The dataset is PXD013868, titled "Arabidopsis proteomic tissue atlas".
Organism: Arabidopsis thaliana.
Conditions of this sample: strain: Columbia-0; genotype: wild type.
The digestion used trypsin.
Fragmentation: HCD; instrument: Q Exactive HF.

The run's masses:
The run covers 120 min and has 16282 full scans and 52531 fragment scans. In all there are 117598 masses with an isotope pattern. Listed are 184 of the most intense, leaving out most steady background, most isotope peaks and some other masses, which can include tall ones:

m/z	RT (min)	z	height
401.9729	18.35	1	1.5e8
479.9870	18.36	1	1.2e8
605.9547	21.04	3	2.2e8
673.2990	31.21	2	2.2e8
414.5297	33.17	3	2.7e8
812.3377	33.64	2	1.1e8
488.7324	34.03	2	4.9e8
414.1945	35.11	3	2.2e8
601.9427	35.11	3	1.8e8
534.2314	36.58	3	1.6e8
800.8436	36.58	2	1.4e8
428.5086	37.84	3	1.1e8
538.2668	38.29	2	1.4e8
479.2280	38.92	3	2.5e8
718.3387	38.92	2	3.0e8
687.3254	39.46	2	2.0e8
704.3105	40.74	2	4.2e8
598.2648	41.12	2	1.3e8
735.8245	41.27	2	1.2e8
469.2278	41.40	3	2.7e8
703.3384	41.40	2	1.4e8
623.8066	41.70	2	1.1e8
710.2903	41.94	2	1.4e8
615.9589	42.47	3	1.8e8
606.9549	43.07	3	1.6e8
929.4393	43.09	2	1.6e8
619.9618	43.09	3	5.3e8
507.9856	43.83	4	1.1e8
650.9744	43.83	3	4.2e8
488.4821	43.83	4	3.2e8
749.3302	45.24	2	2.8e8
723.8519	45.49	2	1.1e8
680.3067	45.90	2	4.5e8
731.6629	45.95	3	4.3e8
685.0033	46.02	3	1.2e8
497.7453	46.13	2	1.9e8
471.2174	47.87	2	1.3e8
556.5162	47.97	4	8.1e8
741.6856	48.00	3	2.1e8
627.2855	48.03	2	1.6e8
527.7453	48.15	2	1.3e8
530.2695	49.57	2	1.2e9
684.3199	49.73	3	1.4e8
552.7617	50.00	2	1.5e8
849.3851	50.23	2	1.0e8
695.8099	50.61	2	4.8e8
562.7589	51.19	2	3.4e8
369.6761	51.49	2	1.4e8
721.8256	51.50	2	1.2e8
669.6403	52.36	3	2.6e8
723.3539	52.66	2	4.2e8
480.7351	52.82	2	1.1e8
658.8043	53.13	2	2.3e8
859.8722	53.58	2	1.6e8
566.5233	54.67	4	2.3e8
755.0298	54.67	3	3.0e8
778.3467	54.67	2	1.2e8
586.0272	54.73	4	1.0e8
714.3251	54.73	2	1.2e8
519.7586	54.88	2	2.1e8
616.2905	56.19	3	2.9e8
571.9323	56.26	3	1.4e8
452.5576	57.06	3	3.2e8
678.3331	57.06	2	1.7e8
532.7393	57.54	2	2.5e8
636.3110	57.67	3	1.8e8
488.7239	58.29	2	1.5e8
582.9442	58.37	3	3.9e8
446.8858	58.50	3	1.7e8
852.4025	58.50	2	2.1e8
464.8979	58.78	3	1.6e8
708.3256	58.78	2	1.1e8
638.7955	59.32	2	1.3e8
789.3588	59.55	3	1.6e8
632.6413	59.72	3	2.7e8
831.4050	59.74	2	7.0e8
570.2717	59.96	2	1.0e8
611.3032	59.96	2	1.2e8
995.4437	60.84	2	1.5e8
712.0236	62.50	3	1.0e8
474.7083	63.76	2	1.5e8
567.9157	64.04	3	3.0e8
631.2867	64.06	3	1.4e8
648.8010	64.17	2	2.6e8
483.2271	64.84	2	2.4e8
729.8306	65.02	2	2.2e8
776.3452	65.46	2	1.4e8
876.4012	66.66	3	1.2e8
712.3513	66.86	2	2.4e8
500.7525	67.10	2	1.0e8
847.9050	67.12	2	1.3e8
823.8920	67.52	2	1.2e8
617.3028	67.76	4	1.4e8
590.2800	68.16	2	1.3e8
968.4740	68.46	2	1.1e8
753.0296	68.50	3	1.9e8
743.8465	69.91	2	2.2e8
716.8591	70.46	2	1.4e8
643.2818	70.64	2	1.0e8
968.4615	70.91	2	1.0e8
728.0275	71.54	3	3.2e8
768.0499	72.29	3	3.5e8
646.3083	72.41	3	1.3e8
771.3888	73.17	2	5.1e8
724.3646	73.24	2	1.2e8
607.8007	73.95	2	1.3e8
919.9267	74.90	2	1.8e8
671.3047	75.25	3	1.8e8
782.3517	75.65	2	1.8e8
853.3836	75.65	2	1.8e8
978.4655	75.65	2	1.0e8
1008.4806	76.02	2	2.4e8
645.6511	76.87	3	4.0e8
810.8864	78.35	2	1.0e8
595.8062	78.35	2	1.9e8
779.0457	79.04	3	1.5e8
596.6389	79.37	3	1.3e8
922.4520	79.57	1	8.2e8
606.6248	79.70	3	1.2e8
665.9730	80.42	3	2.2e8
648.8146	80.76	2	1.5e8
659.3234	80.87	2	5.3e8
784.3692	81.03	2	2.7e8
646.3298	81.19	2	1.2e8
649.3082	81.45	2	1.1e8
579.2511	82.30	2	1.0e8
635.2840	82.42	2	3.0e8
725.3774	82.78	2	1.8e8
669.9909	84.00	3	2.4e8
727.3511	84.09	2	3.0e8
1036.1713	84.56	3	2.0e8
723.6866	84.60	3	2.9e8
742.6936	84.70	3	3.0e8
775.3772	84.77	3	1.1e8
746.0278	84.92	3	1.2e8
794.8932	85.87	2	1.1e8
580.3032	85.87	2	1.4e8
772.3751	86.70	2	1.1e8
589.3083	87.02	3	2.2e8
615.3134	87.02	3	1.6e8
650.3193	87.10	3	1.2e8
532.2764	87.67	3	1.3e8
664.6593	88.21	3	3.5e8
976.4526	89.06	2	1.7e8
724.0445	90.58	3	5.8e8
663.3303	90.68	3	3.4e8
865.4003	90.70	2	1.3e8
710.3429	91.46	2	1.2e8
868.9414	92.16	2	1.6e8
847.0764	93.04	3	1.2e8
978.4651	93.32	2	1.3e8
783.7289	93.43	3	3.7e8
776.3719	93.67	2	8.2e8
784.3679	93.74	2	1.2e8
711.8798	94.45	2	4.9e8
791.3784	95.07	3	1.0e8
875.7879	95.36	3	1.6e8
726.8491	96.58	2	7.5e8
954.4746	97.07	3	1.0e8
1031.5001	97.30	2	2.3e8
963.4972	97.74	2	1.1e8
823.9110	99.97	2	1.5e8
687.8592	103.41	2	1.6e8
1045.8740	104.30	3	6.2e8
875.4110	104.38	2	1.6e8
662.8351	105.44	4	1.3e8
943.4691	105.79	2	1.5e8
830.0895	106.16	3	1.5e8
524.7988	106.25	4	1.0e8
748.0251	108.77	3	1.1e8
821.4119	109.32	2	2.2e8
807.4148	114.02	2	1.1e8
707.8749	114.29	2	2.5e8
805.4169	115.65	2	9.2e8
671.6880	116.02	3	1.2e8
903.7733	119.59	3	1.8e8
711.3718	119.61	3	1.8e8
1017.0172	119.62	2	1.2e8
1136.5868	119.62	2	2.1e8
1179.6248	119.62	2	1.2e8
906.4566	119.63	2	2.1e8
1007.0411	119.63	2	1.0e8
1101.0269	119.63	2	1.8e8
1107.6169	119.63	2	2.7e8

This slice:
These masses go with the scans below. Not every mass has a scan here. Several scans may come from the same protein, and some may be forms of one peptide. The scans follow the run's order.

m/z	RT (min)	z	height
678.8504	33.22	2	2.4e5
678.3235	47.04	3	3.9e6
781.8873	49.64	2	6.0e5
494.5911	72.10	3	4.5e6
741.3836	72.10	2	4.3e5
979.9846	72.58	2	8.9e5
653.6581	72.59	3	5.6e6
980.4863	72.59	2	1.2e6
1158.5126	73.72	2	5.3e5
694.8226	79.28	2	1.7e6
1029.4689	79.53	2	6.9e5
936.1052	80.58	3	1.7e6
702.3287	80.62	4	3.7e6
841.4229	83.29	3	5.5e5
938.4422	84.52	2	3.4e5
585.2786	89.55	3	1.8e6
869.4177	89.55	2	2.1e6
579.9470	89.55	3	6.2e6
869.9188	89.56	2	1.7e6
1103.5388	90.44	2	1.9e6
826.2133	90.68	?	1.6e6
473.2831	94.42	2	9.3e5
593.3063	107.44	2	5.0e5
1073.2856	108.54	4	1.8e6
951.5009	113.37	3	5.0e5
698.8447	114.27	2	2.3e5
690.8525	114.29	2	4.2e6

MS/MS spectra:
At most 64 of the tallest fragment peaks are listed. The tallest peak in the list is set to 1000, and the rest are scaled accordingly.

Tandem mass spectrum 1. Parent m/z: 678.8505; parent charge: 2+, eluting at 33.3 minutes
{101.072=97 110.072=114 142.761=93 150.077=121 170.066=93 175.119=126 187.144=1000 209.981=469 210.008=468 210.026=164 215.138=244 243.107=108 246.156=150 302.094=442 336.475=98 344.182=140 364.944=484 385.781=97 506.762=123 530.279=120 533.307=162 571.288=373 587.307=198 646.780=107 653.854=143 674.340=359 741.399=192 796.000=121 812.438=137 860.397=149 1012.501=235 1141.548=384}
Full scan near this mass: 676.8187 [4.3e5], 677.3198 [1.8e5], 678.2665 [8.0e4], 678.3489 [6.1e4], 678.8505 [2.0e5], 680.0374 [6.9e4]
Proposed peptide: unidentified

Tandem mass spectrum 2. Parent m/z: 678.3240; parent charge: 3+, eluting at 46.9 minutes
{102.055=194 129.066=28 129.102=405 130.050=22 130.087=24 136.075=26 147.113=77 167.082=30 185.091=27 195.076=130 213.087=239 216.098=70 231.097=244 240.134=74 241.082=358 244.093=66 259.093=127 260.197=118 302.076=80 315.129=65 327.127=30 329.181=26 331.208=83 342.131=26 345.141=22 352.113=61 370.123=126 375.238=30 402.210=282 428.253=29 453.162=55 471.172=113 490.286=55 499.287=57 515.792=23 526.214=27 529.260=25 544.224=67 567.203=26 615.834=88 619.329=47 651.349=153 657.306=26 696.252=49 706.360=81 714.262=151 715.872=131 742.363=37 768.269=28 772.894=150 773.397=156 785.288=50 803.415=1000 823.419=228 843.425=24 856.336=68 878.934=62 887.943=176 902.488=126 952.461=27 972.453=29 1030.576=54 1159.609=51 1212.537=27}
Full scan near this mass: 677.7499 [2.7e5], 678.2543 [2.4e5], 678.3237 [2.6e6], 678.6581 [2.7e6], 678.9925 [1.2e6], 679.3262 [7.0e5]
Proposed peptide: EEETNEAAEKVPSETELK 99%
Peak labels:
{102.055=194[a1+] 129.066=28[none] 129.102=405[y1-H2O+] 130.050=22[none] 130.087=24[y1-NH3+] 136.075=26[none] 147.113=77[y1+] 167.082=30[int PS-H2O] 185.091=27[int PS] 195.076=130[none] 213.087=239[none] 216.098=70[int TN] 231.097=244[a2+] 240.134=74[none] 241.082=358[b2-H2O+] 244.093=66[int NE] 259.093=127[b2+] 260.197=118[y2+] 302.076=80[none] 315.129=65[int NEA] 327.127=30[int ETN-H2O] 329.181=26[int AEK] 331.208=83[none] 342.131=26[none] 345.141=22[int ETN] 352.113=61[none] 370.123=126[b3-H2O+] 375.238=30[none] 402.210=282[y7++] 428.253=29[int AEKV] 453.162=55[none] 471.172=113[b4-H2O+] 490.286=55[y4+] 499.287=57[none] 515.792=23[y9++] 526.214=27[none] 529.260=25[none] 544.224=67[int PSETE] 567.203=26[none] 615.834=88[y11++] 619.329=47[y5+] 651.349=153[y12++] 657.306=26[int PSETEL] 696.252=49[none] 706.360=81[y6+] 714.262=151[b6-H2O+] 715.872=131[y13++] 742.363=37[none] 768.269=28[none] 772.894=150[y14++] 773.397=156[y14++ isotope] 785.288=50[b7-H2O+] 803.415=1000[y7+] 823.419=228[y15++] 843.425=24[none] 856.336=68[b8-H2O+] 878.934=62[y16-H2O++] 887.943=176[y16++] 902.488=126[y8+] 952.461=27[y17++] 972.453=29[none] 1030.576=54[y9+] 1159.609=51[y10+] 1212.537=27[b11-H2O+]}

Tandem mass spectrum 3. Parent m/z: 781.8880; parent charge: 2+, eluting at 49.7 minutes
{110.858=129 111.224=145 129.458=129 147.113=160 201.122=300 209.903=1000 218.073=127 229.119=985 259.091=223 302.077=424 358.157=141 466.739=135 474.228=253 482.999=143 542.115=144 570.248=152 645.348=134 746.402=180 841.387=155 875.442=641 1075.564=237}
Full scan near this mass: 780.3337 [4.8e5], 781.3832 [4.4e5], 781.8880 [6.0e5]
Proposed peptide: VEEETVETNVDAVK picked at isotope +1 99%
Peak labels:
{110.858=129[none] 111.224=145[none] 129.458=129[none] 147.113=160[y1+] 201.122=300[a2+] 209.903=1000[none] 218.073=127[none] 229.119=985[b2+] 259.091=223[int EE] 302.077=424[none] 358.157=141[b3+] 466.739=135[none] 474.228=253[none] 482.999=143[none] 542.115=144[none] 570.248=152[b5-H2O+] 645.348=134[y6+] 746.402=180[y7+] 841.387=155[none] 875.442=641[y8+] 1075.564=237[y10+]}

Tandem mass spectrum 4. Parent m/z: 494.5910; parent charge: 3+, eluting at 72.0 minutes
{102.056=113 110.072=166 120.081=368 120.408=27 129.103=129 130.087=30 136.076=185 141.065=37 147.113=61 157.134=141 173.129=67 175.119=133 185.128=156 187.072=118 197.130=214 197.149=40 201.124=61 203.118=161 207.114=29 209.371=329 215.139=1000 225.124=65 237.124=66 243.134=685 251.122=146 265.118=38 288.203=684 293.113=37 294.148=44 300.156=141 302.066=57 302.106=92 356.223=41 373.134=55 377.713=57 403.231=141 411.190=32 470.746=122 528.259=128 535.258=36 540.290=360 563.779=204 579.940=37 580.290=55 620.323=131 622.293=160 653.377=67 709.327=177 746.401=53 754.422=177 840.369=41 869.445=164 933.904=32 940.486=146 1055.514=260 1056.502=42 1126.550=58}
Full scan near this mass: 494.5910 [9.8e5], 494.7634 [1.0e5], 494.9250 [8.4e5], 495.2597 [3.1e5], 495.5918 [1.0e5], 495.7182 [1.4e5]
Proposed peptide: LELADADTLHDLR 99%
Peak labels:
{102.056=113[immonium E] 110.072=166[immonium H] 120.081=368[none] 120.408=27[none] 129.103=129[none] 130.087=30[none] 136.076=185[none] 141.065=37[none] 147.113=61[none] 157.134=141[int LA-CO] 173.129=67[none] 175.119=133[y1+] 185.128=156[int LA] 187.072=118[int AD] 197.130=214[none] 197.149=40[none] 201.124=61[none] 203.118=161[none] 207.114=29[none] 209.371=329[none] 215.139=1000[a2+] 225.124=65[b2-H2O+] 237.124=66[none] 243.134=685[b2+] 251.122=146[none] 265.118=38[none] 288.203=684[y2+] 293.113=37[none] 294.148=44[none] 300.156=141[int LAD] 302.066=57[none] 302.106=92[none] 356.223=41[b3+] 373.134=55[int ADAD] 377.713=57[y6++] 403.231=141[y3+] 411.190=32[none] 470.746=122[y8++] 528.259=128[y9++] 535.258=36[none] 540.290=360[y4+] 563.779=204[y10++] 579.940=37[none] 580.290=55[none] 620.323=131[y11++] 622.293=160[none] 653.377=67[y5+] 709.327=177[none] 746.401=53[none] 754.422=177[y6+] 840.369=41[none] 869.445=164[y7+] 933.904=32[none] 940.486=146[y8+] 1055.514=260[y9+] 1056.502=42[none] 1126.550=58[y10+]}

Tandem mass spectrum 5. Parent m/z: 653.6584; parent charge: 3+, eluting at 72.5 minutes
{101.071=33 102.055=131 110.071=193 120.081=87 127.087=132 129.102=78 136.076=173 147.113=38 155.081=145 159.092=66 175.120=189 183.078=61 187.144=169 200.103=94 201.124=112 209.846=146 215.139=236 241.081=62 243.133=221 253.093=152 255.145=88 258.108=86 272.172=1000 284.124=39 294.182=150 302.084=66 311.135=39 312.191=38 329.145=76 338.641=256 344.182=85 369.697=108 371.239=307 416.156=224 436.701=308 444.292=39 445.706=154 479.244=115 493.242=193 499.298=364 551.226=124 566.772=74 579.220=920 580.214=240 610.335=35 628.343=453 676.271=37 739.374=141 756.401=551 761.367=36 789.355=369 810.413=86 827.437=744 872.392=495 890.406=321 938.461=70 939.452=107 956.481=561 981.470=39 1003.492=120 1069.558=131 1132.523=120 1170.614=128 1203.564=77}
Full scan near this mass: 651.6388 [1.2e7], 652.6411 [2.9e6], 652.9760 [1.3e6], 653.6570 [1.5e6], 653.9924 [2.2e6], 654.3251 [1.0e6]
Proposed peptide: HDYYPLTLEAQEQVPR 99%
Peak labels:
{101.071=33[immonium Q] 102.055=131[immonium E] 110.071=193[immonium H] 120.081=87[none] 127.087=132[none] 129.102=78[none] 136.076=173[immonium Y] 147.113=38[none] 155.081=145[none] 159.092=66[none] 175.120=189[y1+] 183.078=61[none] 187.144=169[int LT-CO] 200.103=94[int AQ] 201.124=112[none] 209.846=146[none] 215.139=236[int LT] 241.081=62[none] 243.133=221[int LE] 253.093=152[b2+] 255.145=88[y2-NH3+] 258.108=86[int QE] 272.172=1000[y2+] 284.124=39[none] 294.182=150[int PLT-H2O] 302.084=66[none] 311.135=39[int EAQ-H2O] 312.191=38[int PLT] 329.145=76[int EAQ] 338.641=256[b5++] 344.182=85[int TLE] 369.697=108[y6-H2O++] 371.239=307[y3+] 416.156=224[b3+] 436.701=308[b7-H2O++] 444.292=39[none] 445.706=154[b7++] 479.244=115[none] 493.242=193[b8-H2O++] 499.298=364[y4+] 551.226=124[a4+] 566.772=74[b9++] 579.220=920[b4+] 580.214=240[none] 610.335=35[y5-H2O+] 628.343=453[y5+] 676.271=37[b5+] 739.374=141[y6-NH3+] 756.401=551[y6+] 761.367=36[a6+] 789.355=369[b6+] 810.413=86[y7-NH3+] 827.437=744[y7+] 872.392=495[b7-H2O+] 890.406=321[b7+] 938.461=70[y8-H2O+] 939.452=107[y8-NH3+] 956.481=561[y8+] 981.470=39[none] 1003.492=120[b8+] 1069.558=131[y9+] 1132.523=120[b9+] 1170.614=128[y10+] 1203.564=77[b10+]}

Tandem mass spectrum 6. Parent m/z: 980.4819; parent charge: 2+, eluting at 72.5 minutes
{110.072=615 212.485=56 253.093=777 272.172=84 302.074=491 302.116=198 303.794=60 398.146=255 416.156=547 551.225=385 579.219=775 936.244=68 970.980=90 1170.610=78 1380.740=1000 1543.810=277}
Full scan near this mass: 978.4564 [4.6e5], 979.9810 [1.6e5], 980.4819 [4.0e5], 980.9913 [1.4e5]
Proposed peptide: HDYYPLTLEAQEQVPR picked at isotope +1 90%
Peak labels:
{110.072=615[immonium H] 212.485=56[none] 253.093=777[b2+] 272.172=84[y2+] 302.074=491[none] 302.116=198[none] 303.794=60[none] 398.146=255[b3-H2O+] 416.156=547[b3+] 551.225=385[a4+] 579.219=775[b4+] 936.244=68[none] 970.980=90[precursor-H2O++] 1170.610=78[y10+] 1380.740=1000[y12+] 1543.810=277[y13+]}

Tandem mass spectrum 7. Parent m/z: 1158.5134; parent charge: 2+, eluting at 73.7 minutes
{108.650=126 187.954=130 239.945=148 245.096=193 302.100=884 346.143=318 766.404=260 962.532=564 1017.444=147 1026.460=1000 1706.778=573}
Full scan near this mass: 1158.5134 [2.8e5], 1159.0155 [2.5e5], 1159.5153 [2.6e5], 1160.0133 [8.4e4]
Proposed peptide: YTPM(+15.99)TPDGEC(+57.02)GEPVYVLSER 60%
Peak labels:
{108.650=126[none] 187.954=130[none] 239.945=148[none] 245.096=193[int PM(+15.99)] 302.100=884[int DGE] 346.143=318[int TPM(+15.99)] 766.404=260[y6+] 962.532=564[y8+] 1017.444=147[y18-H2O++] 1026.460=1000[y18++] 1706.778=573[y15+]}

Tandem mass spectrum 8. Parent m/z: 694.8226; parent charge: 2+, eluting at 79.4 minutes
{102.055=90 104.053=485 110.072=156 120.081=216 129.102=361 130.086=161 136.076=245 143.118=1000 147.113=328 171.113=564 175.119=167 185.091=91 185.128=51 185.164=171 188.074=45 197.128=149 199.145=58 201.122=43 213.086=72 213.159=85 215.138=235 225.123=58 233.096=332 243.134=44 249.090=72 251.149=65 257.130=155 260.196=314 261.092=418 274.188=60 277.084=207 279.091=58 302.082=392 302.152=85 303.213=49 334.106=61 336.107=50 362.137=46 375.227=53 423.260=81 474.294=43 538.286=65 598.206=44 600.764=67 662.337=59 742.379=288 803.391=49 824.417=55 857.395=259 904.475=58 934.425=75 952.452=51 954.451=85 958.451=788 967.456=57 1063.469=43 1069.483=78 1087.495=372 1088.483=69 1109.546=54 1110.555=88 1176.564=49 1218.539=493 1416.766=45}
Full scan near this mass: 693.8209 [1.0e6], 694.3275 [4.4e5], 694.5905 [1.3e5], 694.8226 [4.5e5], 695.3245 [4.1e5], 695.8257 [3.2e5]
Proposed peptide: AVMETDGFDYLK 99%
Peak labels:
{102.055=90[immonium E] 104.053=485[immonium M] 110.072=156[none] 120.081=216[immonium F] 129.102=361[y1-H2O+] 130.086=161[y1-NH3+] 136.076=245[immonium Y] 143.118=1000[a2+] 147.113=328[y1+] 171.113=564[b2+] 175.119=167[none] 185.091=91[none] 185.128=51[none] 185.164=171[none] 188.074=45[none] 197.128=149[none] 199.145=58[none] 201.122=43[none] 213.086=72[none] 213.159=85[none] 215.138=235[none] 225.123=58[none] 233.096=332[int ME-CO] 243.134=44[none] 249.090=72[none] 251.149=65[none] 257.130=155[none] 260.196=314[y2+] 261.092=418[int ME] 274.188=60[none] 277.084=207[none] 279.091=58[none] 302.082=392[none] 302.152=85[b3+] 303.213=49[none] 334.106=61[none] 336.107=50[none] 362.137=46[int MET] 375.227=53[none] 423.260=81[y3+] 474.294=43[none] 538.286=65[y4+] 598.206=44[none] 600.764=67[y10-H2O++] 662.337=59[none] 742.379=288[y6+] 803.391=49[none] 824.417=55[none] 857.395=259[y7+] 904.475=58[none] 934.425=75[none] 952.452=51[none] 954.451=85[none] 958.451=788[y8+] 967.456=57[none] 1063.469=43[none] 1069.483=78[y9-H2O+] 1087.495=372[y9+] 1088.483=69[none] 1109.546=54[none] 1110.555=88[none] 1176.564=49[none] 1218.539=493[y10+] 1416.766=45[none]}

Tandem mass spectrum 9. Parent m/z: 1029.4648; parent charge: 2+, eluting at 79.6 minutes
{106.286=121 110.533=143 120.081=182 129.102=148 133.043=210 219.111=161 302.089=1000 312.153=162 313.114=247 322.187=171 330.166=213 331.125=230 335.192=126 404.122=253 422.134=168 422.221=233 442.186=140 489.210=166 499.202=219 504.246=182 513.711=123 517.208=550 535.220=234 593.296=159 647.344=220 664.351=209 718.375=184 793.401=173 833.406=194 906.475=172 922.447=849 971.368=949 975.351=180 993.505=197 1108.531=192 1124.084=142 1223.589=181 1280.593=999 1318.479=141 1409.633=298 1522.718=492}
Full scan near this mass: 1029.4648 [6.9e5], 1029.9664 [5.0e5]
Proposed peptide: SSC(+57.02)SILEGDN(+0.98)SLEELSTSK picked at isotope +1 90%
Peak labels:
{106.286=121[none] 110.533=143[none] 120.081=182[none] 129.102=148[y1-H2O+] 133.043=210[immonium C(cam)] 219.111=161[none] 302.089=1000[none] 312.153=162[int SLE-H2O] 313.114=247[none] 322.187=171[none] 330.166=213[int SLE] 331.125=230[none] 335.192=126[y3+] 404.122=253[b4-H2O+] 422.134=168[b4+] 422.221=233[y4+] 442.186=140[none] 489.210=166[none] 499.202=219[none] 504.246=182[none] 513.711=123[none] 517.208=550[b5-H2O+] 535.220=234[b5+] 593.296=159[none] 647.344=220[none] 664.351=209[y6+] 718.375=184[none] 793.401=173[y7+] 833.406=194[none] 906.475=172[y8+] 922.447=849[none] 971.368=949[none] 975.351=180[none] 993.505=197[y9+] 1108.531=192[y10+] 1124.084=142[none] 1223.589=181[none] 1280.593=999[y12+] 1318.479=141[none] 1409.633=298[y13+] 1522.718=492[y14+]}

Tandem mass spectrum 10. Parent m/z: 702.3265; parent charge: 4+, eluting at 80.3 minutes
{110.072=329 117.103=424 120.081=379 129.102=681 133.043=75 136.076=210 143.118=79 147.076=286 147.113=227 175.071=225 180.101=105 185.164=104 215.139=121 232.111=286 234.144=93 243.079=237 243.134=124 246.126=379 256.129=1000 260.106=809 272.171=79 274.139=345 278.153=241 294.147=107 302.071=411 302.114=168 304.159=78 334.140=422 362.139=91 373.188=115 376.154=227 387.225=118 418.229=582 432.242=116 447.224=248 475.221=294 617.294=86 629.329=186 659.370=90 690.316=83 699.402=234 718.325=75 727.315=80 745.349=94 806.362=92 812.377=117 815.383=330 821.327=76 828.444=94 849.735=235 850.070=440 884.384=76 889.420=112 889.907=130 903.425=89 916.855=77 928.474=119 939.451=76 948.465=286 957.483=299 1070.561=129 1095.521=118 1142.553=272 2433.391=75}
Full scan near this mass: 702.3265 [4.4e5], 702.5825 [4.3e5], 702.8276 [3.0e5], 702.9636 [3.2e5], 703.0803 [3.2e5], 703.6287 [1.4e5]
Proposed peptide: VC(+57.02)IEAGYHVLDESTHFSSDLQPSSK 90%
Peak labels:
{110.072=329[immonium H] 117.103=424[none] 120.081=379[immonium F] 129.102=681[y1-H2O+] 133.043=75[immonium C(cam)] 136.076=210[immonium Y] 143.118=79[none] 147.076=286[none] 147.113=227[y1+] 175.071=225[none] 180.101=105[none] 185.164=104[none] 215.139=121[none] 232.111=286[a2+] 234.144=93[y2+] 243.079=237[none] 243.134=124[none] 246.126=379[none] 256.129=1000[none] 260.106=809[b2+] 272.171=79[none] 274.139=345[none] 278.153=241[none] 294.147=107[none] 302.071=411[none] 302.114=168[none] 304.159=78[none] 334.140=422[none] 362.139=91[none] 373.188=115[b3+] 376.154=227[none] 387.225=118[none] 418.229=582[y4+] 432.242=116[none] 447.224=248[none] 475.221=294[none] 617.294=86[none] 629.329=186[none] 659.370=90[y6+] 690.316=83[none] 699.402=234[none] 718.325=75[none] 727.315=80[none] 745.349=94[y20+++] 806.362=92[none] 812.377=117[none] 815.383=330[none] 821.327=76[none] 828.444=94[none] 849.735=235[y23+++] 850.070=440[y23+++ isotope] 884.384=76[none] 889.420=112[y16++] 889.907=130[none] 903.425=89[none] 916.855=77[none] 928.474=119[none] 939.451=76[none] 948.465=286[y9+] 957.483=299[none] 1070.561=129[none] 1095.521=118[y10+] 1142.553=272[b10+] 2433.391=75[none]}
Probable second peptide in the scan: FGEIEEGPLGLDK/2 at m/z 702.36, with 334.140 b3+; 432.242 y4+; 447.224 b4+; 699.402 y7+; 828.444 y8+; 957.483 y9+

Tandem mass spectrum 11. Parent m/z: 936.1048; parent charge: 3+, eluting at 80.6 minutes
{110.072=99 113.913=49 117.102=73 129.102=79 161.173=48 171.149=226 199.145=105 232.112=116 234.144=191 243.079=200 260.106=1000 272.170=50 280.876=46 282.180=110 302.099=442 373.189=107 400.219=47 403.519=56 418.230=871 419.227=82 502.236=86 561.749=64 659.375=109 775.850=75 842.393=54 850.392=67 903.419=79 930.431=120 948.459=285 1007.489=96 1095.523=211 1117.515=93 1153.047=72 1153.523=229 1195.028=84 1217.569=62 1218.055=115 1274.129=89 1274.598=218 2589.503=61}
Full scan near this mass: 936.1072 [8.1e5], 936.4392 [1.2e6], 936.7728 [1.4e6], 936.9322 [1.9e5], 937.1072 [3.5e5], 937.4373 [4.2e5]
Same neutral mass as scan 10, at another charge and at about the same time. The peaks in common include that scan's b2+, b3+, y2+, y4+, y6+, y9+ and y10+.
Proposed peptide: VC(+57.02)IEAGYHVLDESTHFSSDLQPSSK 90%
Peak labels:
{110.072=99[immonium H] 113.913=49[none] 117.102=73[none] 129.102=79[y1-H2O+] 161.173=48[none] 171.149=226[none] 199.145=105[none] 232.112=116[a2+] 234.144=191[y2+] 243.079=200[none] 260.106=1000[b2+] 272.170=50[none] 280.876=46[none] 282.180=110[none] 302.099=442[none] 373.189=107[b3+] 400.219=47[y4-H2O+] 403.519=56[none] 418.230=871[y4+] 419.227=82[none] 502.236=86[b4+] 561.749=64[none] 659.375=109[y6+] 775.850=75[none] 842.393=54[none] 850.392=67[none] 903.419=79[none] 930.431=120[b8+] 948.459=285[y9+] 1007.489=96[y18++] 1095.523=211[y10+] 1117.515=93[y20++] 1153.047=72[y21++] 1153.523=229[none] 1195.028=84[b21++] 1217.569=62[y22++] 1218.055=115[none] 1274.129=89[y23++] 1274.598=218[none] 2589.503=61[none]}

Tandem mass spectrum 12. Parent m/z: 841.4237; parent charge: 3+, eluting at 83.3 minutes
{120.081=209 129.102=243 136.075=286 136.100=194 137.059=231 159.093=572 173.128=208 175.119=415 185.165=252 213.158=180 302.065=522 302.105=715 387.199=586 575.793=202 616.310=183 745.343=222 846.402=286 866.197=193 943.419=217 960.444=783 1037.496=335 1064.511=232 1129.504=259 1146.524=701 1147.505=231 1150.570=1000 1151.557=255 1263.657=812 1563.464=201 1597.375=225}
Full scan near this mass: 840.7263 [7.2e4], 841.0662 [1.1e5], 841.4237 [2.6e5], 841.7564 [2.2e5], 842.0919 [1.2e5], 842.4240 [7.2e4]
Proposed peptide: IVATHTDSPDILIWNTETQPDR 99%
Peak labels:
{120.081=209[none] 129.102=243[none] 136.075=286[none] 136.100=194[none] 137.059=231[none] 159.093=572[immonium W] 173.128=208[none] 175.119=415[y1+] 185.165=252[a2+] 213.158=180[b2+] 302.065=522[none] 302.105=715[none] 387.199=586[y3+] 575.793=202[b11++] 616.310=183[y5+] 745.343=222[y6+] 846.402=286[y7+] 866.197=193[none] 943.419=217[y8-NH3+] 960.444=783[y8+] 1037.496=335[b10+] 1064.511=232[none] 1129.504=259[y9-NH3+] 1146.524=701[y9+] 1147.505=231[none] 1150.570=1000[b11+] 1151.557=255[none] 1263.657=812[b12+] 1563.464=201[none] 1597.375=225[none]}

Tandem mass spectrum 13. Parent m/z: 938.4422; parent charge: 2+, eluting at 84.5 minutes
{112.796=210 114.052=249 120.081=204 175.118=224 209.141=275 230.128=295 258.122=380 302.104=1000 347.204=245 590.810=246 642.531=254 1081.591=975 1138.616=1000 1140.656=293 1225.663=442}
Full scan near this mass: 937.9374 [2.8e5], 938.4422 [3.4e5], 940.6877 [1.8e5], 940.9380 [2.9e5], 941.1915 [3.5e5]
Proposed peptide: WAYDDSGPPGALGEITAR 90%
Peak labels:
{112.796=210[none] 114.052=249[none] 120.081=204[none] 175.118=224[y1+] 209.141=275[none] 230.128=295[a2+] 258.122=380[b2+] 302.104=1000[none] 347.204=245[y3+] 590.810=246[none] 642.531=254[none] 1081.591=975[y11+] 1138.616=1000[y12+] 1140.656=293[none] 1225.663=442[y13+]}

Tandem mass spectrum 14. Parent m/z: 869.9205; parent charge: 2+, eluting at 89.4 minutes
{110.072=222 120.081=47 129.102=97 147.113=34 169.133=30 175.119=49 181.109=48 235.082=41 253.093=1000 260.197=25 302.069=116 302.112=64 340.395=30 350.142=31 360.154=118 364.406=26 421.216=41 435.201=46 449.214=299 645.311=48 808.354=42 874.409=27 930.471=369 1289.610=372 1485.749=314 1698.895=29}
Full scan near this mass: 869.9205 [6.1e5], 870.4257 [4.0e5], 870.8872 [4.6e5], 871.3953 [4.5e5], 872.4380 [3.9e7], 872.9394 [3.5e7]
Proposed peptide: HDPVPFDPLVADMER picked at isotope +1 90%
Peak labels:
{110.072=222[immonium H] 120.081=47[immonium F] 129.102=97[none] 147.113=34[none] 169.133=30[none] 175.119=49[y1+] 181.109=48[none] 235.082=41[b2-H2O+] 253.093=1000[b2+] 260.197=25[none] 302.069=116[none] 302.112=64[none] 340.395=30[none] 350.142=31[b3+] 360.154=118[int PFD] 364.406=26[none] 421.216=41[a4+] 435.201=46[y3+] 449.214=299[b4+] 645.311=48[y11++] 808.354=42[b7+] 874.409=27[none] 930.471=369[y8+] 1289.610=372[y11+] 1485.749=314[y13+] 1698.895=29[none]}

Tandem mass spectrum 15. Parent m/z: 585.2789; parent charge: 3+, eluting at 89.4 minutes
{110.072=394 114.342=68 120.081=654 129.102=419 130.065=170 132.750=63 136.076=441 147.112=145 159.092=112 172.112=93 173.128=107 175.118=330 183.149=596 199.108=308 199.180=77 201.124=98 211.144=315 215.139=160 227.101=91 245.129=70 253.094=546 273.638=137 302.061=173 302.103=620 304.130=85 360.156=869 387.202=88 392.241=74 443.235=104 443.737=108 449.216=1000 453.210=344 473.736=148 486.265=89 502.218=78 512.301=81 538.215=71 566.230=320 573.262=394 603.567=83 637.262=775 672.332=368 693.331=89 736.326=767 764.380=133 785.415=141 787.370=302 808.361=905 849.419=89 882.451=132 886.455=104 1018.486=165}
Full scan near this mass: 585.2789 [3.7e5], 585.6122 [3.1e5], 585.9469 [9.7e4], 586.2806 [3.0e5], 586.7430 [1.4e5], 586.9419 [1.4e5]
Proposed peptide: HDPVPFDPLVADM(+15.99)ER 99%
Peak labels:
{110.072=394[immonium H] 114.342=68[none] 120.081=654[immonium F] 129.102=419[none] 130.065=170[none] 132.750=63[none] 136.076=441[none] 147.112=145[none] 159.092=112[none] 172.112=93[none] 173.128=107[none] 175.118=330[y1+] 183.149=596[int PL-CO] 199.108=308[none] 199.180=77[none] 201.124=98[none] 211.144=315[int PL] 215.139=160[none] 227.101=91[none] 245.129=70[int PF] 253.094=546[b2+] 273.638=137[b5++] 302.061=173[none] 302.103=620[none] 304.130=85[none] 360.156=869[y6-NH3++] 387.202=88[none] 392.241=74[none] 443.235=104[none] 443.737=108[none] 449.216=1000[b4+] 453.210=344[b8++] 473.736=148[y8++] 486.265=89[none] 502.218=78[none] 512.301=81[none] 538.215=71[none] 566.230=320[y4+] 573.262=394[y5-CH4SO+] 603.567=83[none] 637.262=775[y5+] 672.332=368[y6-CH4SO+] 693.331=89[b6+] 736.326=767[y6+] 764.380=133[none] 785.415=141[y7-CH4SO+] 787.370=302[none] 808.361=905[b7+] 849.419=89[y7+] 882.451=132[none] 886.455=104[none] 1018.486=165[b9+]}

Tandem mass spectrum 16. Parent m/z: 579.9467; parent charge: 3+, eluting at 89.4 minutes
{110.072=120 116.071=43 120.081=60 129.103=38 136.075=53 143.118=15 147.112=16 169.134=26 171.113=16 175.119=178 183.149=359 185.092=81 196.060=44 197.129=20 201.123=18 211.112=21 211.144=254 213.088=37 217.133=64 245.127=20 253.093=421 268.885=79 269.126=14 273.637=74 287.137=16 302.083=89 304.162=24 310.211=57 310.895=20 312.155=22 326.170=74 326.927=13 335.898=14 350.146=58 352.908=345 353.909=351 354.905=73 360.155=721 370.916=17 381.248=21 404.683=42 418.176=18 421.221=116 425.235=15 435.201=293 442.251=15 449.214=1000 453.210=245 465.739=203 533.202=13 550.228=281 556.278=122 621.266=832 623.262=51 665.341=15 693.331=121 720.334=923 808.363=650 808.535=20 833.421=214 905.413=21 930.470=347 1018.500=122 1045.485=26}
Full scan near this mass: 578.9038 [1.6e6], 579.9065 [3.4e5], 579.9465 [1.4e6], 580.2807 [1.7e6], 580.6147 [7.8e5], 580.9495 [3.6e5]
Against scan 15, the neutral mass is about 16.00 Da lighter. Recurring here: scan 15's b2+, b4+, b5++, b6+, b7+, b8++, b9+ and y1+. Moved by the same mass, divided by the ion's charge: that scan's y4+ to 550.228, y5+ to 621.266, y6+ to 720.334, y7+ to 833.421, y8++ to 465.739.
Proposed peptide: HDPVPFDPLVADMER 99%
Peak labels:
{110.072=120[immonium H] 116.071=43[none] 120.081=60[immonium F] 129.103=38[none] 136.075=53[none] 143.118=15[int VA-CO] 147.112=16[none] 169.134=26[int PV-CO] 171.113=16[int VA] 175.119=178[y1+] 183.149=359[int PL-CO] 185.092=81[int DP-CO] 196.060=44[none] 197.129=20[int PV] 201.123=18[none] 211.112=21[none] 211.144=254[int PL] 213.088=37[int DP] 217.133=64[int PF-CO] 245.127=20[int PF] 253.093=421[b2+] 268.885=79[none] 269.126=14[none] 273.637=74[b5++] 287.137=16[y2-NH3+] 302.083=89[none] 304.162=24[y2+] 310.211=57[int PLV] 310.895=20[none] 312.155=22[int DPV] 326.170=74[int DPL] 326.927=13[none] 335.898=14[none] 350.146=58[b3+] 352.908=345[none] 353.909=351[none] 354.905=73[none] 360.155=721[int PFD] 370.916=17[none] 381.248=21[int PLVA] 404.683=42[b7++] 418.176=18[y3-NH3+] 421.221=116[a4+] 425.235=15[none] 435.201=293[y3+] 442.251=15[none] 449.214=1000[b4+] 453.210=245[b8++] 465.739=203[y8++] 533.202=13[y4-NH3+] 550.228=281[y4+] 556.278=122[int PVPFD] 621.266=832[y5+] 623.262=51[none] 665.341=15[a6+] 693.331=121[b6+] 720.334=923[y6+] 808.363=650[b7+] 808.535=20[none] 833.421=214[y7+] 905.413=21[b8+] 930.470=347[y8+] 1018.500=122[b9+] 1045.485=26[none]}

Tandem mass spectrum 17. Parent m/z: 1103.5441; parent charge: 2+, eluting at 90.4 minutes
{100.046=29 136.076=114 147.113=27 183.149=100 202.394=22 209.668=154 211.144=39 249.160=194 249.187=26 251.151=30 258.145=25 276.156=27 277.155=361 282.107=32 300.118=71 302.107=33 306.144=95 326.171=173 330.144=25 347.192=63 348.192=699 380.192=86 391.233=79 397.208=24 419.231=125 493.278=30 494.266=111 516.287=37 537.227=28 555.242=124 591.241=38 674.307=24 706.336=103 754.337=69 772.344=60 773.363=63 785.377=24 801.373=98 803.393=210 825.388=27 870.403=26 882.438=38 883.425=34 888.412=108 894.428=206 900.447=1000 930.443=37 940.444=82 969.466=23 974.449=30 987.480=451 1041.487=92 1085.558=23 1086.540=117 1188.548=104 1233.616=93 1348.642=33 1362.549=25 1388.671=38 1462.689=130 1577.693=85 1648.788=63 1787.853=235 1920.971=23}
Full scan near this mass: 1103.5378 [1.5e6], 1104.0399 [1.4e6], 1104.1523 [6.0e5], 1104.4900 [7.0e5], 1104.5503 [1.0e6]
Proposed peptide: IYAAPIDGGDFVSPPPDFAEK 99%
Peak labels:
{100.046=29[none] 136.076=114[immonium Y] 147.113=27[y1+] 183.149=100[int PI-CO] 202.394=22[none] 209.668=154[none] 211.144=39[int PI] 249.160=194[a2+] 249.187=26[none] 251.151=30[none] 258.145=25[y2-H2O+] 276.156=27[y2+] 277.155=361[b2+] 282.107=32[none] 300.118=71[none] 302.107=33[none] 306.144=95[int YAA] 326.171=173[int PID] 330.144=25[none] 347.192=63[y3+] 348.192=699[b3+] 380.192=86[none] 391.233=79[a4+] 397.208=24[int APID] 419.231=125[b4+] 493.278=30[none] 494.266=111[y4+] 516.287=37[b5+] 537.227=28[none] 555.242=124[int PIDGGD] 591.241=38[none] 674.307=24[none] 706.336=103[y6+] 754.337=69[none] 772.344=60[none] 773.363=63[none] 785.377=24[y7-H2O+] 801.373=98[none] 803.393=210[y7+] 825.388=27[none] 870.403=26[none] 882.438=38[y8-H2O+] 883.425=34[y8-NH3+] 888.412=108[none] 894.428=206[y17++] 900.447=1000[y8+] 930.443=37[none] 940.444=82[none] 969.466=23[y9-H2O+] 974.449=30[none] 987.480=451[y9+] 1041.487=92[none] 1085.558=23[none] 1086.540=117[y10+] 1188.548=104[none] 1233.616=93[y11+] 1348.642=33[y12+] 1362.549=25[none] 1388.671=38[none] 1462.689=130[y14+] 1577.693=85[none] 1648.788=63[none] 1787.853=235[y17+] 1920.971=23[none]}

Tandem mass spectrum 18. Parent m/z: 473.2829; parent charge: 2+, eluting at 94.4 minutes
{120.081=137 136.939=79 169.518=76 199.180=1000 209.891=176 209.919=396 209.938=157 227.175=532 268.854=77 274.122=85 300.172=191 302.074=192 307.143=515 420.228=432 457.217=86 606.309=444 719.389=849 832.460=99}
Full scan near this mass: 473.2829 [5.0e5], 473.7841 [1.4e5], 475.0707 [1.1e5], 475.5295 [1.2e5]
Proposed peptide: LLLWLC(+57.02)K 99%
Peak labels:
{120.081=137[none] 136.939=79[none] 169.518=76[none] 199.180=1000[a2+] 209.891=176[none] 209.919=396[none] 209.938=157[none] 227.175=532[b2+] 268.854=77[none] 274.122=85[int LC(+57.02)] 300.172=191[int LW] 302.074=192[none] 307.143=515[y2+] 420.228=432[y3+] 457.217=86[none] 606.309=444[y4+] 719.389=849[y5+] 832.460=99[none]}

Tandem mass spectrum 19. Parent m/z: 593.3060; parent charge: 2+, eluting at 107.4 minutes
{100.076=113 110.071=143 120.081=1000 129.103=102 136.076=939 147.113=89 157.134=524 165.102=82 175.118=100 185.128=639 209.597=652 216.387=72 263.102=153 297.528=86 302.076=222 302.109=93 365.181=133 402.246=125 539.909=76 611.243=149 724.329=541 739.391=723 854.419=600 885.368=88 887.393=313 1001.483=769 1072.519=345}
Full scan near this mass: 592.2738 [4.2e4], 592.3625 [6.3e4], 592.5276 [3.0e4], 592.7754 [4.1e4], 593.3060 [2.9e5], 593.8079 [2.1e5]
Proposed peptide: LAFDFW(+3.99)NLR 90%
Peak labels:
{100.076=113[none] 110.071=143[none] 120.081=1000[immonium F] 129.103=102[none] 136.076=939[none] 147.113=89[none] 157.134=524[a2+] 165.102=82[none] 175.118=100[y1+] 185.128=639[b2+] 209.597=652[none] 216.387=72[none] 263.102=153[int FD] 297.528=86[none] 302.076=222[none] 302.109=93[none] 365.181=133[none] 402.246=125[y3+] 539.909=76[none] 611.243=149[none] 724.329=541[none] 739.391=723[y5+] 854.419=600[y6+] 885.368=88[none] 887.393=313[none] 1001.483=769[y7+] 1072.519=345[y8+]}

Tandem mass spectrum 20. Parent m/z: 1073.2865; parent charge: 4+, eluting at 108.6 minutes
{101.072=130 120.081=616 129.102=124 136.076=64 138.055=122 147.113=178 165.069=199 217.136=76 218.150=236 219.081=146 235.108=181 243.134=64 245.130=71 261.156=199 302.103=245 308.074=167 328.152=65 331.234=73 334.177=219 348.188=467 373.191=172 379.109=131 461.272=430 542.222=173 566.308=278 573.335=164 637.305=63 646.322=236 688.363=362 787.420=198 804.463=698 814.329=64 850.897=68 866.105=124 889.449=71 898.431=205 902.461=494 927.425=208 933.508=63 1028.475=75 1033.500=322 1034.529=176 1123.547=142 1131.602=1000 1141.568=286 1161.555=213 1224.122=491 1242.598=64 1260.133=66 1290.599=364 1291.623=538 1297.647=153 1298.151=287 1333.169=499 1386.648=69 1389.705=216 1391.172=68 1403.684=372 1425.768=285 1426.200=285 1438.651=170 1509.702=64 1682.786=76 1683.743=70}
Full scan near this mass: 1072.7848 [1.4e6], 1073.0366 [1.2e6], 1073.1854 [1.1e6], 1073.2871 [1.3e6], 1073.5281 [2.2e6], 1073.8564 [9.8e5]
Proposed peptide: YAVLGAPDSRPDLLLIGHQDDAEFALAM(+15.99)C(+57.02)PTEPFVLSGGK picked at isotope +3 90%
Peak labels:
{101.072=130[immonium Q] 120.081=616[immonium F] 129.102=124[y1-H2O+] 136.076=64[immonium Y] 138.055=122[none] 147.113=178[y1+] 165.069=199[none] 217.136=76[int PF-CO] 218.150=236[none] 219.081=146[int AM(+15.99)] 235.108=181[b2+] 243.134=64[none] 245.130=71[int PF] 261.156=199[y3+] 302.103=245[none] 308.074=167[int M(+15.99)C(+57.02)] 328.152=65[int PTE] 331.234=73[none] 334.177=219[b3+] 348.188=467[y4+] 373.191=172[none] 379.109=131[int AM(+15.99)C(+57.02)] 461.272=430[y5+] 542.222=173[none] 566.308=278[y11++] 573.335=164[none] 637.305=63[none] 646.322=236[y12++] 688.363=362[none] 787.420=198[none] 804.463=698[y8+] 814.329=64[none] 850.897=68[none] 866.105=124[none] 889.449=71[none] 898.431=205[none] 902.461=494[none] 927.425=208[none] 933.508=63[y9+] 1028.475=75[none] 1033.500=322[none] 1034.529=176[none] 1123.547=142[none] 1131.602=1000[y11+] 1141.568=286[none] 1161.555=213[none] 1224.122=491[b23++] 1242.598=64[b12+] 1260.133=66[none] 1290.599=364[none] 1291.623=538[y12+] 1297.647=153[b24++] 1298.151=287[b24++ isotope] 1333.169=499[b25++] 1386.648=69[none] 1389.705=216[b26++] 1391.172=68[none] 1403.684=372[none] 1425.768=285[none] 1426.200=285[none] 1438.651=170[y13+] 1509.702=64[y14+] 1682.786=76[none] 1683.743=70[none]}

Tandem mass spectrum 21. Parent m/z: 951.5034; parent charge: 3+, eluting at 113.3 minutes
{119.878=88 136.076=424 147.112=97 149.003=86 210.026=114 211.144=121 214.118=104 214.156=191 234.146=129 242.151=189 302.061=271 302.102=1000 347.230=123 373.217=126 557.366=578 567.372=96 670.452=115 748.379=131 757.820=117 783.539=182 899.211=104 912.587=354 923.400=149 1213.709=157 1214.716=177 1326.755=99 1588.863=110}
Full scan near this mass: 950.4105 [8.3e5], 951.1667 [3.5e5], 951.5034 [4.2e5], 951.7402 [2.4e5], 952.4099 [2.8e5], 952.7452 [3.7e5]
Proposed peptide: QLFSQLDKNDDGYLSDVELLPIISK picked at isotope +2 85%
Peak labels:
{119.878=88[none] 136.076=424[immonium Y] 147.112=97[y1+] 149.003=86[none] 210.026=114[none] 211.144=121[int LP] 214.118=104[none] 214.156=191[a2+] 234.146=129[y2+] 242.151=189[b2+] 302.061=271[none] 302.102=1000[none] 347.230=123[y3+] 373.217=126[none] 557.366=578[y5+] 567.372=96[none] 670.452=115[y6+] 748.379=131[none] 757.820=117[none] 783.539=182[y7+] 899.211=104[none] 912.587=354[y8+] 923.400=149[none] 1213.709=157[y11+] 1214.716=177[y11+ isotope] 1326.755=99[none] 1588.863=110[none]}

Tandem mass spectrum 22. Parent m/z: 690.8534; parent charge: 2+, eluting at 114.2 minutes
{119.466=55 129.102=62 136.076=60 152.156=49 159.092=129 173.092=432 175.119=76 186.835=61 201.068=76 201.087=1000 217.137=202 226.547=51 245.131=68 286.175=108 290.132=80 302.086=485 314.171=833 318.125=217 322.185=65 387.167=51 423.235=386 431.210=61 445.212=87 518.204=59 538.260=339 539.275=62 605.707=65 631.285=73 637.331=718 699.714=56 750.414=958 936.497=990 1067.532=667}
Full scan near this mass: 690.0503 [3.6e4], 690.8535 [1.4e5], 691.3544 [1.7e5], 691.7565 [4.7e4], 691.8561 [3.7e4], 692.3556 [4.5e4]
Proposed peptide: AEIMWLVDTFR 99%
Peak labels:
{119.466=55[none] 129.102=62[none] 136.076=60[none] 152.156=49[none] 159.092=129[immonium W] 173.092=432[a2+] 175.119=76[y1+] 186.835=61[none] 201.068=76[none] 201.087=1000[b2+] 217.137=202[int IM-CO] 226.547=51[none] 245.131=68[int IM] 286.175=108[a3+] 290.132=80[int MW-CO] 302.086=485[none] 314.171=833[b3+] 318.125=217[int MW] 322.185=65[y2+] 387.167=51[none] 423.235=386[y3+] 431.210=61[int IMW] 445.212=87[b4+] 518.204=59[none] 538.260=339[y4+] 539.275=62[none] 605.707=65[none] 631.285=73[b5+] 637.331=718[y5+] 699.714=56[none] 750.414=958[y6+] 936.497=990[y7+] 1067.532=667[y8+]}

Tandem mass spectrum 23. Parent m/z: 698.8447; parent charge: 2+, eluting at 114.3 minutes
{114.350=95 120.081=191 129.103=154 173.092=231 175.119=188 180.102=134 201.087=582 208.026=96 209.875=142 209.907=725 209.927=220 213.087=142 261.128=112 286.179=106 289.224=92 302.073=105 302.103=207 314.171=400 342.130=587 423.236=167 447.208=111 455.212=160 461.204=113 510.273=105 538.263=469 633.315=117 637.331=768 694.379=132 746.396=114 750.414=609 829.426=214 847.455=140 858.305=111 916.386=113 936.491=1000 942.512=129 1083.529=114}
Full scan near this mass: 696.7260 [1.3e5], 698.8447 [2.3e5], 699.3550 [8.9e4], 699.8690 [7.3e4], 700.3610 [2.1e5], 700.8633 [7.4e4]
Compared with scan 22, this peptide measures about 15.98 Da heavier. Recurring here: that scan's b2+, b3+, y1+, y3+, y4+, y5+, y6+ and y7+. Shifted by that mass: scan 22's b4+ to 461.204, y8+ to 1083.529.
Proposed peptide: AEIM(+15.99)WLVDTFR 90%
Peak labels:
{114.350=95[none] 120.081=191[immonium F] 129.103=154[none] 173.092=231[a2+] 175.119=188[y1+] 180.102=134[none] 201.087=582[b2+] 208.026=96[none] 209.875=142[none] 209.907=725[none] 209.927=220[none] 213.087=142[none] 261.128=112[int IM(+15.99)] 286.179=106[a3+] 289.224=92[none] 302.073=105[none] 302.103=207[none] 314.171=400[b3+] 342.130=587[none] 423.236=167[y3+] 447.208=111[int IM(+15.99)W] 455.212=160[none] 461.204=113[b4+] 510.273=105[none] 538.263=469[y4+] 633.315=117[none] 637.331=768[y5+] 694.379=132[none] 746.396=114[none] 750.414=609[y6+] 829.426=214[none] 847.455=140[none] 858.305=111[none] 916.386=113[none] 936.491=1000[y7+] 942.512=129[none] 1083.529=114[y8+]}

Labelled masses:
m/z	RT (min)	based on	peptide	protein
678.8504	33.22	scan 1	unassigned	-
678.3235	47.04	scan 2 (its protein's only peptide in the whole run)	EEETNEAAEKVPSETELK	tRNA (Ile)-lysidine synthase (F4JCQ8) (rests on one peptide)
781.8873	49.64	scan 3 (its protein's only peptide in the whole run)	VEEETVETNVDAVK picked at isotope +1	AIR9 (rests on one peptide)
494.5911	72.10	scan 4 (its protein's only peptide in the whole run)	LELADADTLHDLR	SKIP22 (rests on one peptide)
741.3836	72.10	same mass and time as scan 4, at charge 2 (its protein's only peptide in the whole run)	LELADADTLHDLR	SKIP22 (rests on one peptide)
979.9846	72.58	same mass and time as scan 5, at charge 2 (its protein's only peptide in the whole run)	HDYYPLTLEAQEQVPR	ELM1 (rests on one peptide)
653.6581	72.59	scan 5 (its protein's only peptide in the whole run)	HDYYPLTLEAQEQVPR	ELM1 (rests on one peptide)
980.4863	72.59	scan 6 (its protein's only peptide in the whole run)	HDYYPLTLEAQEQVPR picked at isotope +1	ELM1 (rests on one peptide)
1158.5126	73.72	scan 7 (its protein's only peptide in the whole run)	YTPM(+15.99)TPDGEC(+57.02)GEPVYVLSER (uncertain)	AIR9, if the peptide is right (rests on one peptide)
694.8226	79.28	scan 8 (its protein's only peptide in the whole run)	AVMETDGFDYLK	BPM2 (rests on one peptide)
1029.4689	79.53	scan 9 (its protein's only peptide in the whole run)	SSC(+57.02)SILEGDN(+0.98)SLEELSTSK picked at isotope +1	AIR9 (rests on one peptide)
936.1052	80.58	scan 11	VC(+57.02)IEAGYHVLDESTHFSSDLQPSSK	MCTP6
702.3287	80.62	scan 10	VC(+57.02)IEAGYHVLDESTHFSSDLQPSSK	MCTP6
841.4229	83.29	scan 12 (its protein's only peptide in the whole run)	IVATHTDSPDILIWNTETQPDR	MSI5 (rests on one peptide)
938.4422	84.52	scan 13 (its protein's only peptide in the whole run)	WAYDDSGPPGALGEITAR	GRIK1 (rests on one peptide)
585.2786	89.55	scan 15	HDPVPFDPLVADM(+15.99)ER	MAH20.14
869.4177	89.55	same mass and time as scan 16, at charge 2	HDPVPFDPLVADMER	MAH20.14
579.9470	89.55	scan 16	HDPVPFDPLVADMER	MAH20.14
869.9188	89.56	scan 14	HDPVPFDPLVADMER picked at isotope +1	MAH20.14
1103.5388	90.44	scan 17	IYAAPIDGGDFVSPPPDFAEK	MCTP6
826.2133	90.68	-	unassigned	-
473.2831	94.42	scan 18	LLLWLC(+57.02)K	MAH20.14
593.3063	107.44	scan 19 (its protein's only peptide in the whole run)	LAFDFW(+3.99)NLR	AIR12 (rests on one peptide)
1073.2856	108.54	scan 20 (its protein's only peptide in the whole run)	YAVLGAPDSRPDLLLIGHQDDAEFALAM(+15.99)C(+57.02)PTEPFVLSGGK picked at isotope +3	MSI5 (rests on one peptide)
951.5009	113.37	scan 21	QLFSQLDKNDDGYLSDVELLPIISK picked at isotope +2	MAH20.14
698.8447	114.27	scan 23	AEIM(+15.99)WLVDTFR	AHASS1
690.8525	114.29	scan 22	AEIMWLVDTFR	AHASS1

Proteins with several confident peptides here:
- Scans 3 and 9: 2 peptides of 187-kDa microtubule-associated protein AIR9 (AIR9, F4IIU4). These scans cover residues 8-21 and 824-842 of its 1708 residues. Scan 7 may belong here too.
- Scans 10, 11 and 17: 2 peptides of Multiple C2 domain and transmembrane region protein 6 (MCTP6, Q9SKA3). These scans cover residues 126-146 and 590-614 of its 1029 residues.
- Scans 12 and 20: 2 peptides of WD-40 repeat-containing protein MSI5 (MSI5, Q9SU78). These scans cover residues 159-220 of its 487 residues.
- Scans 14, 15, 16, 18 and 21: 3 peptides of Calcium-binding EF hand family protein (MAH20.14, Q9FNN0). These scans cover residues 56-70, 249-255 and 306-330 of its 391 residues.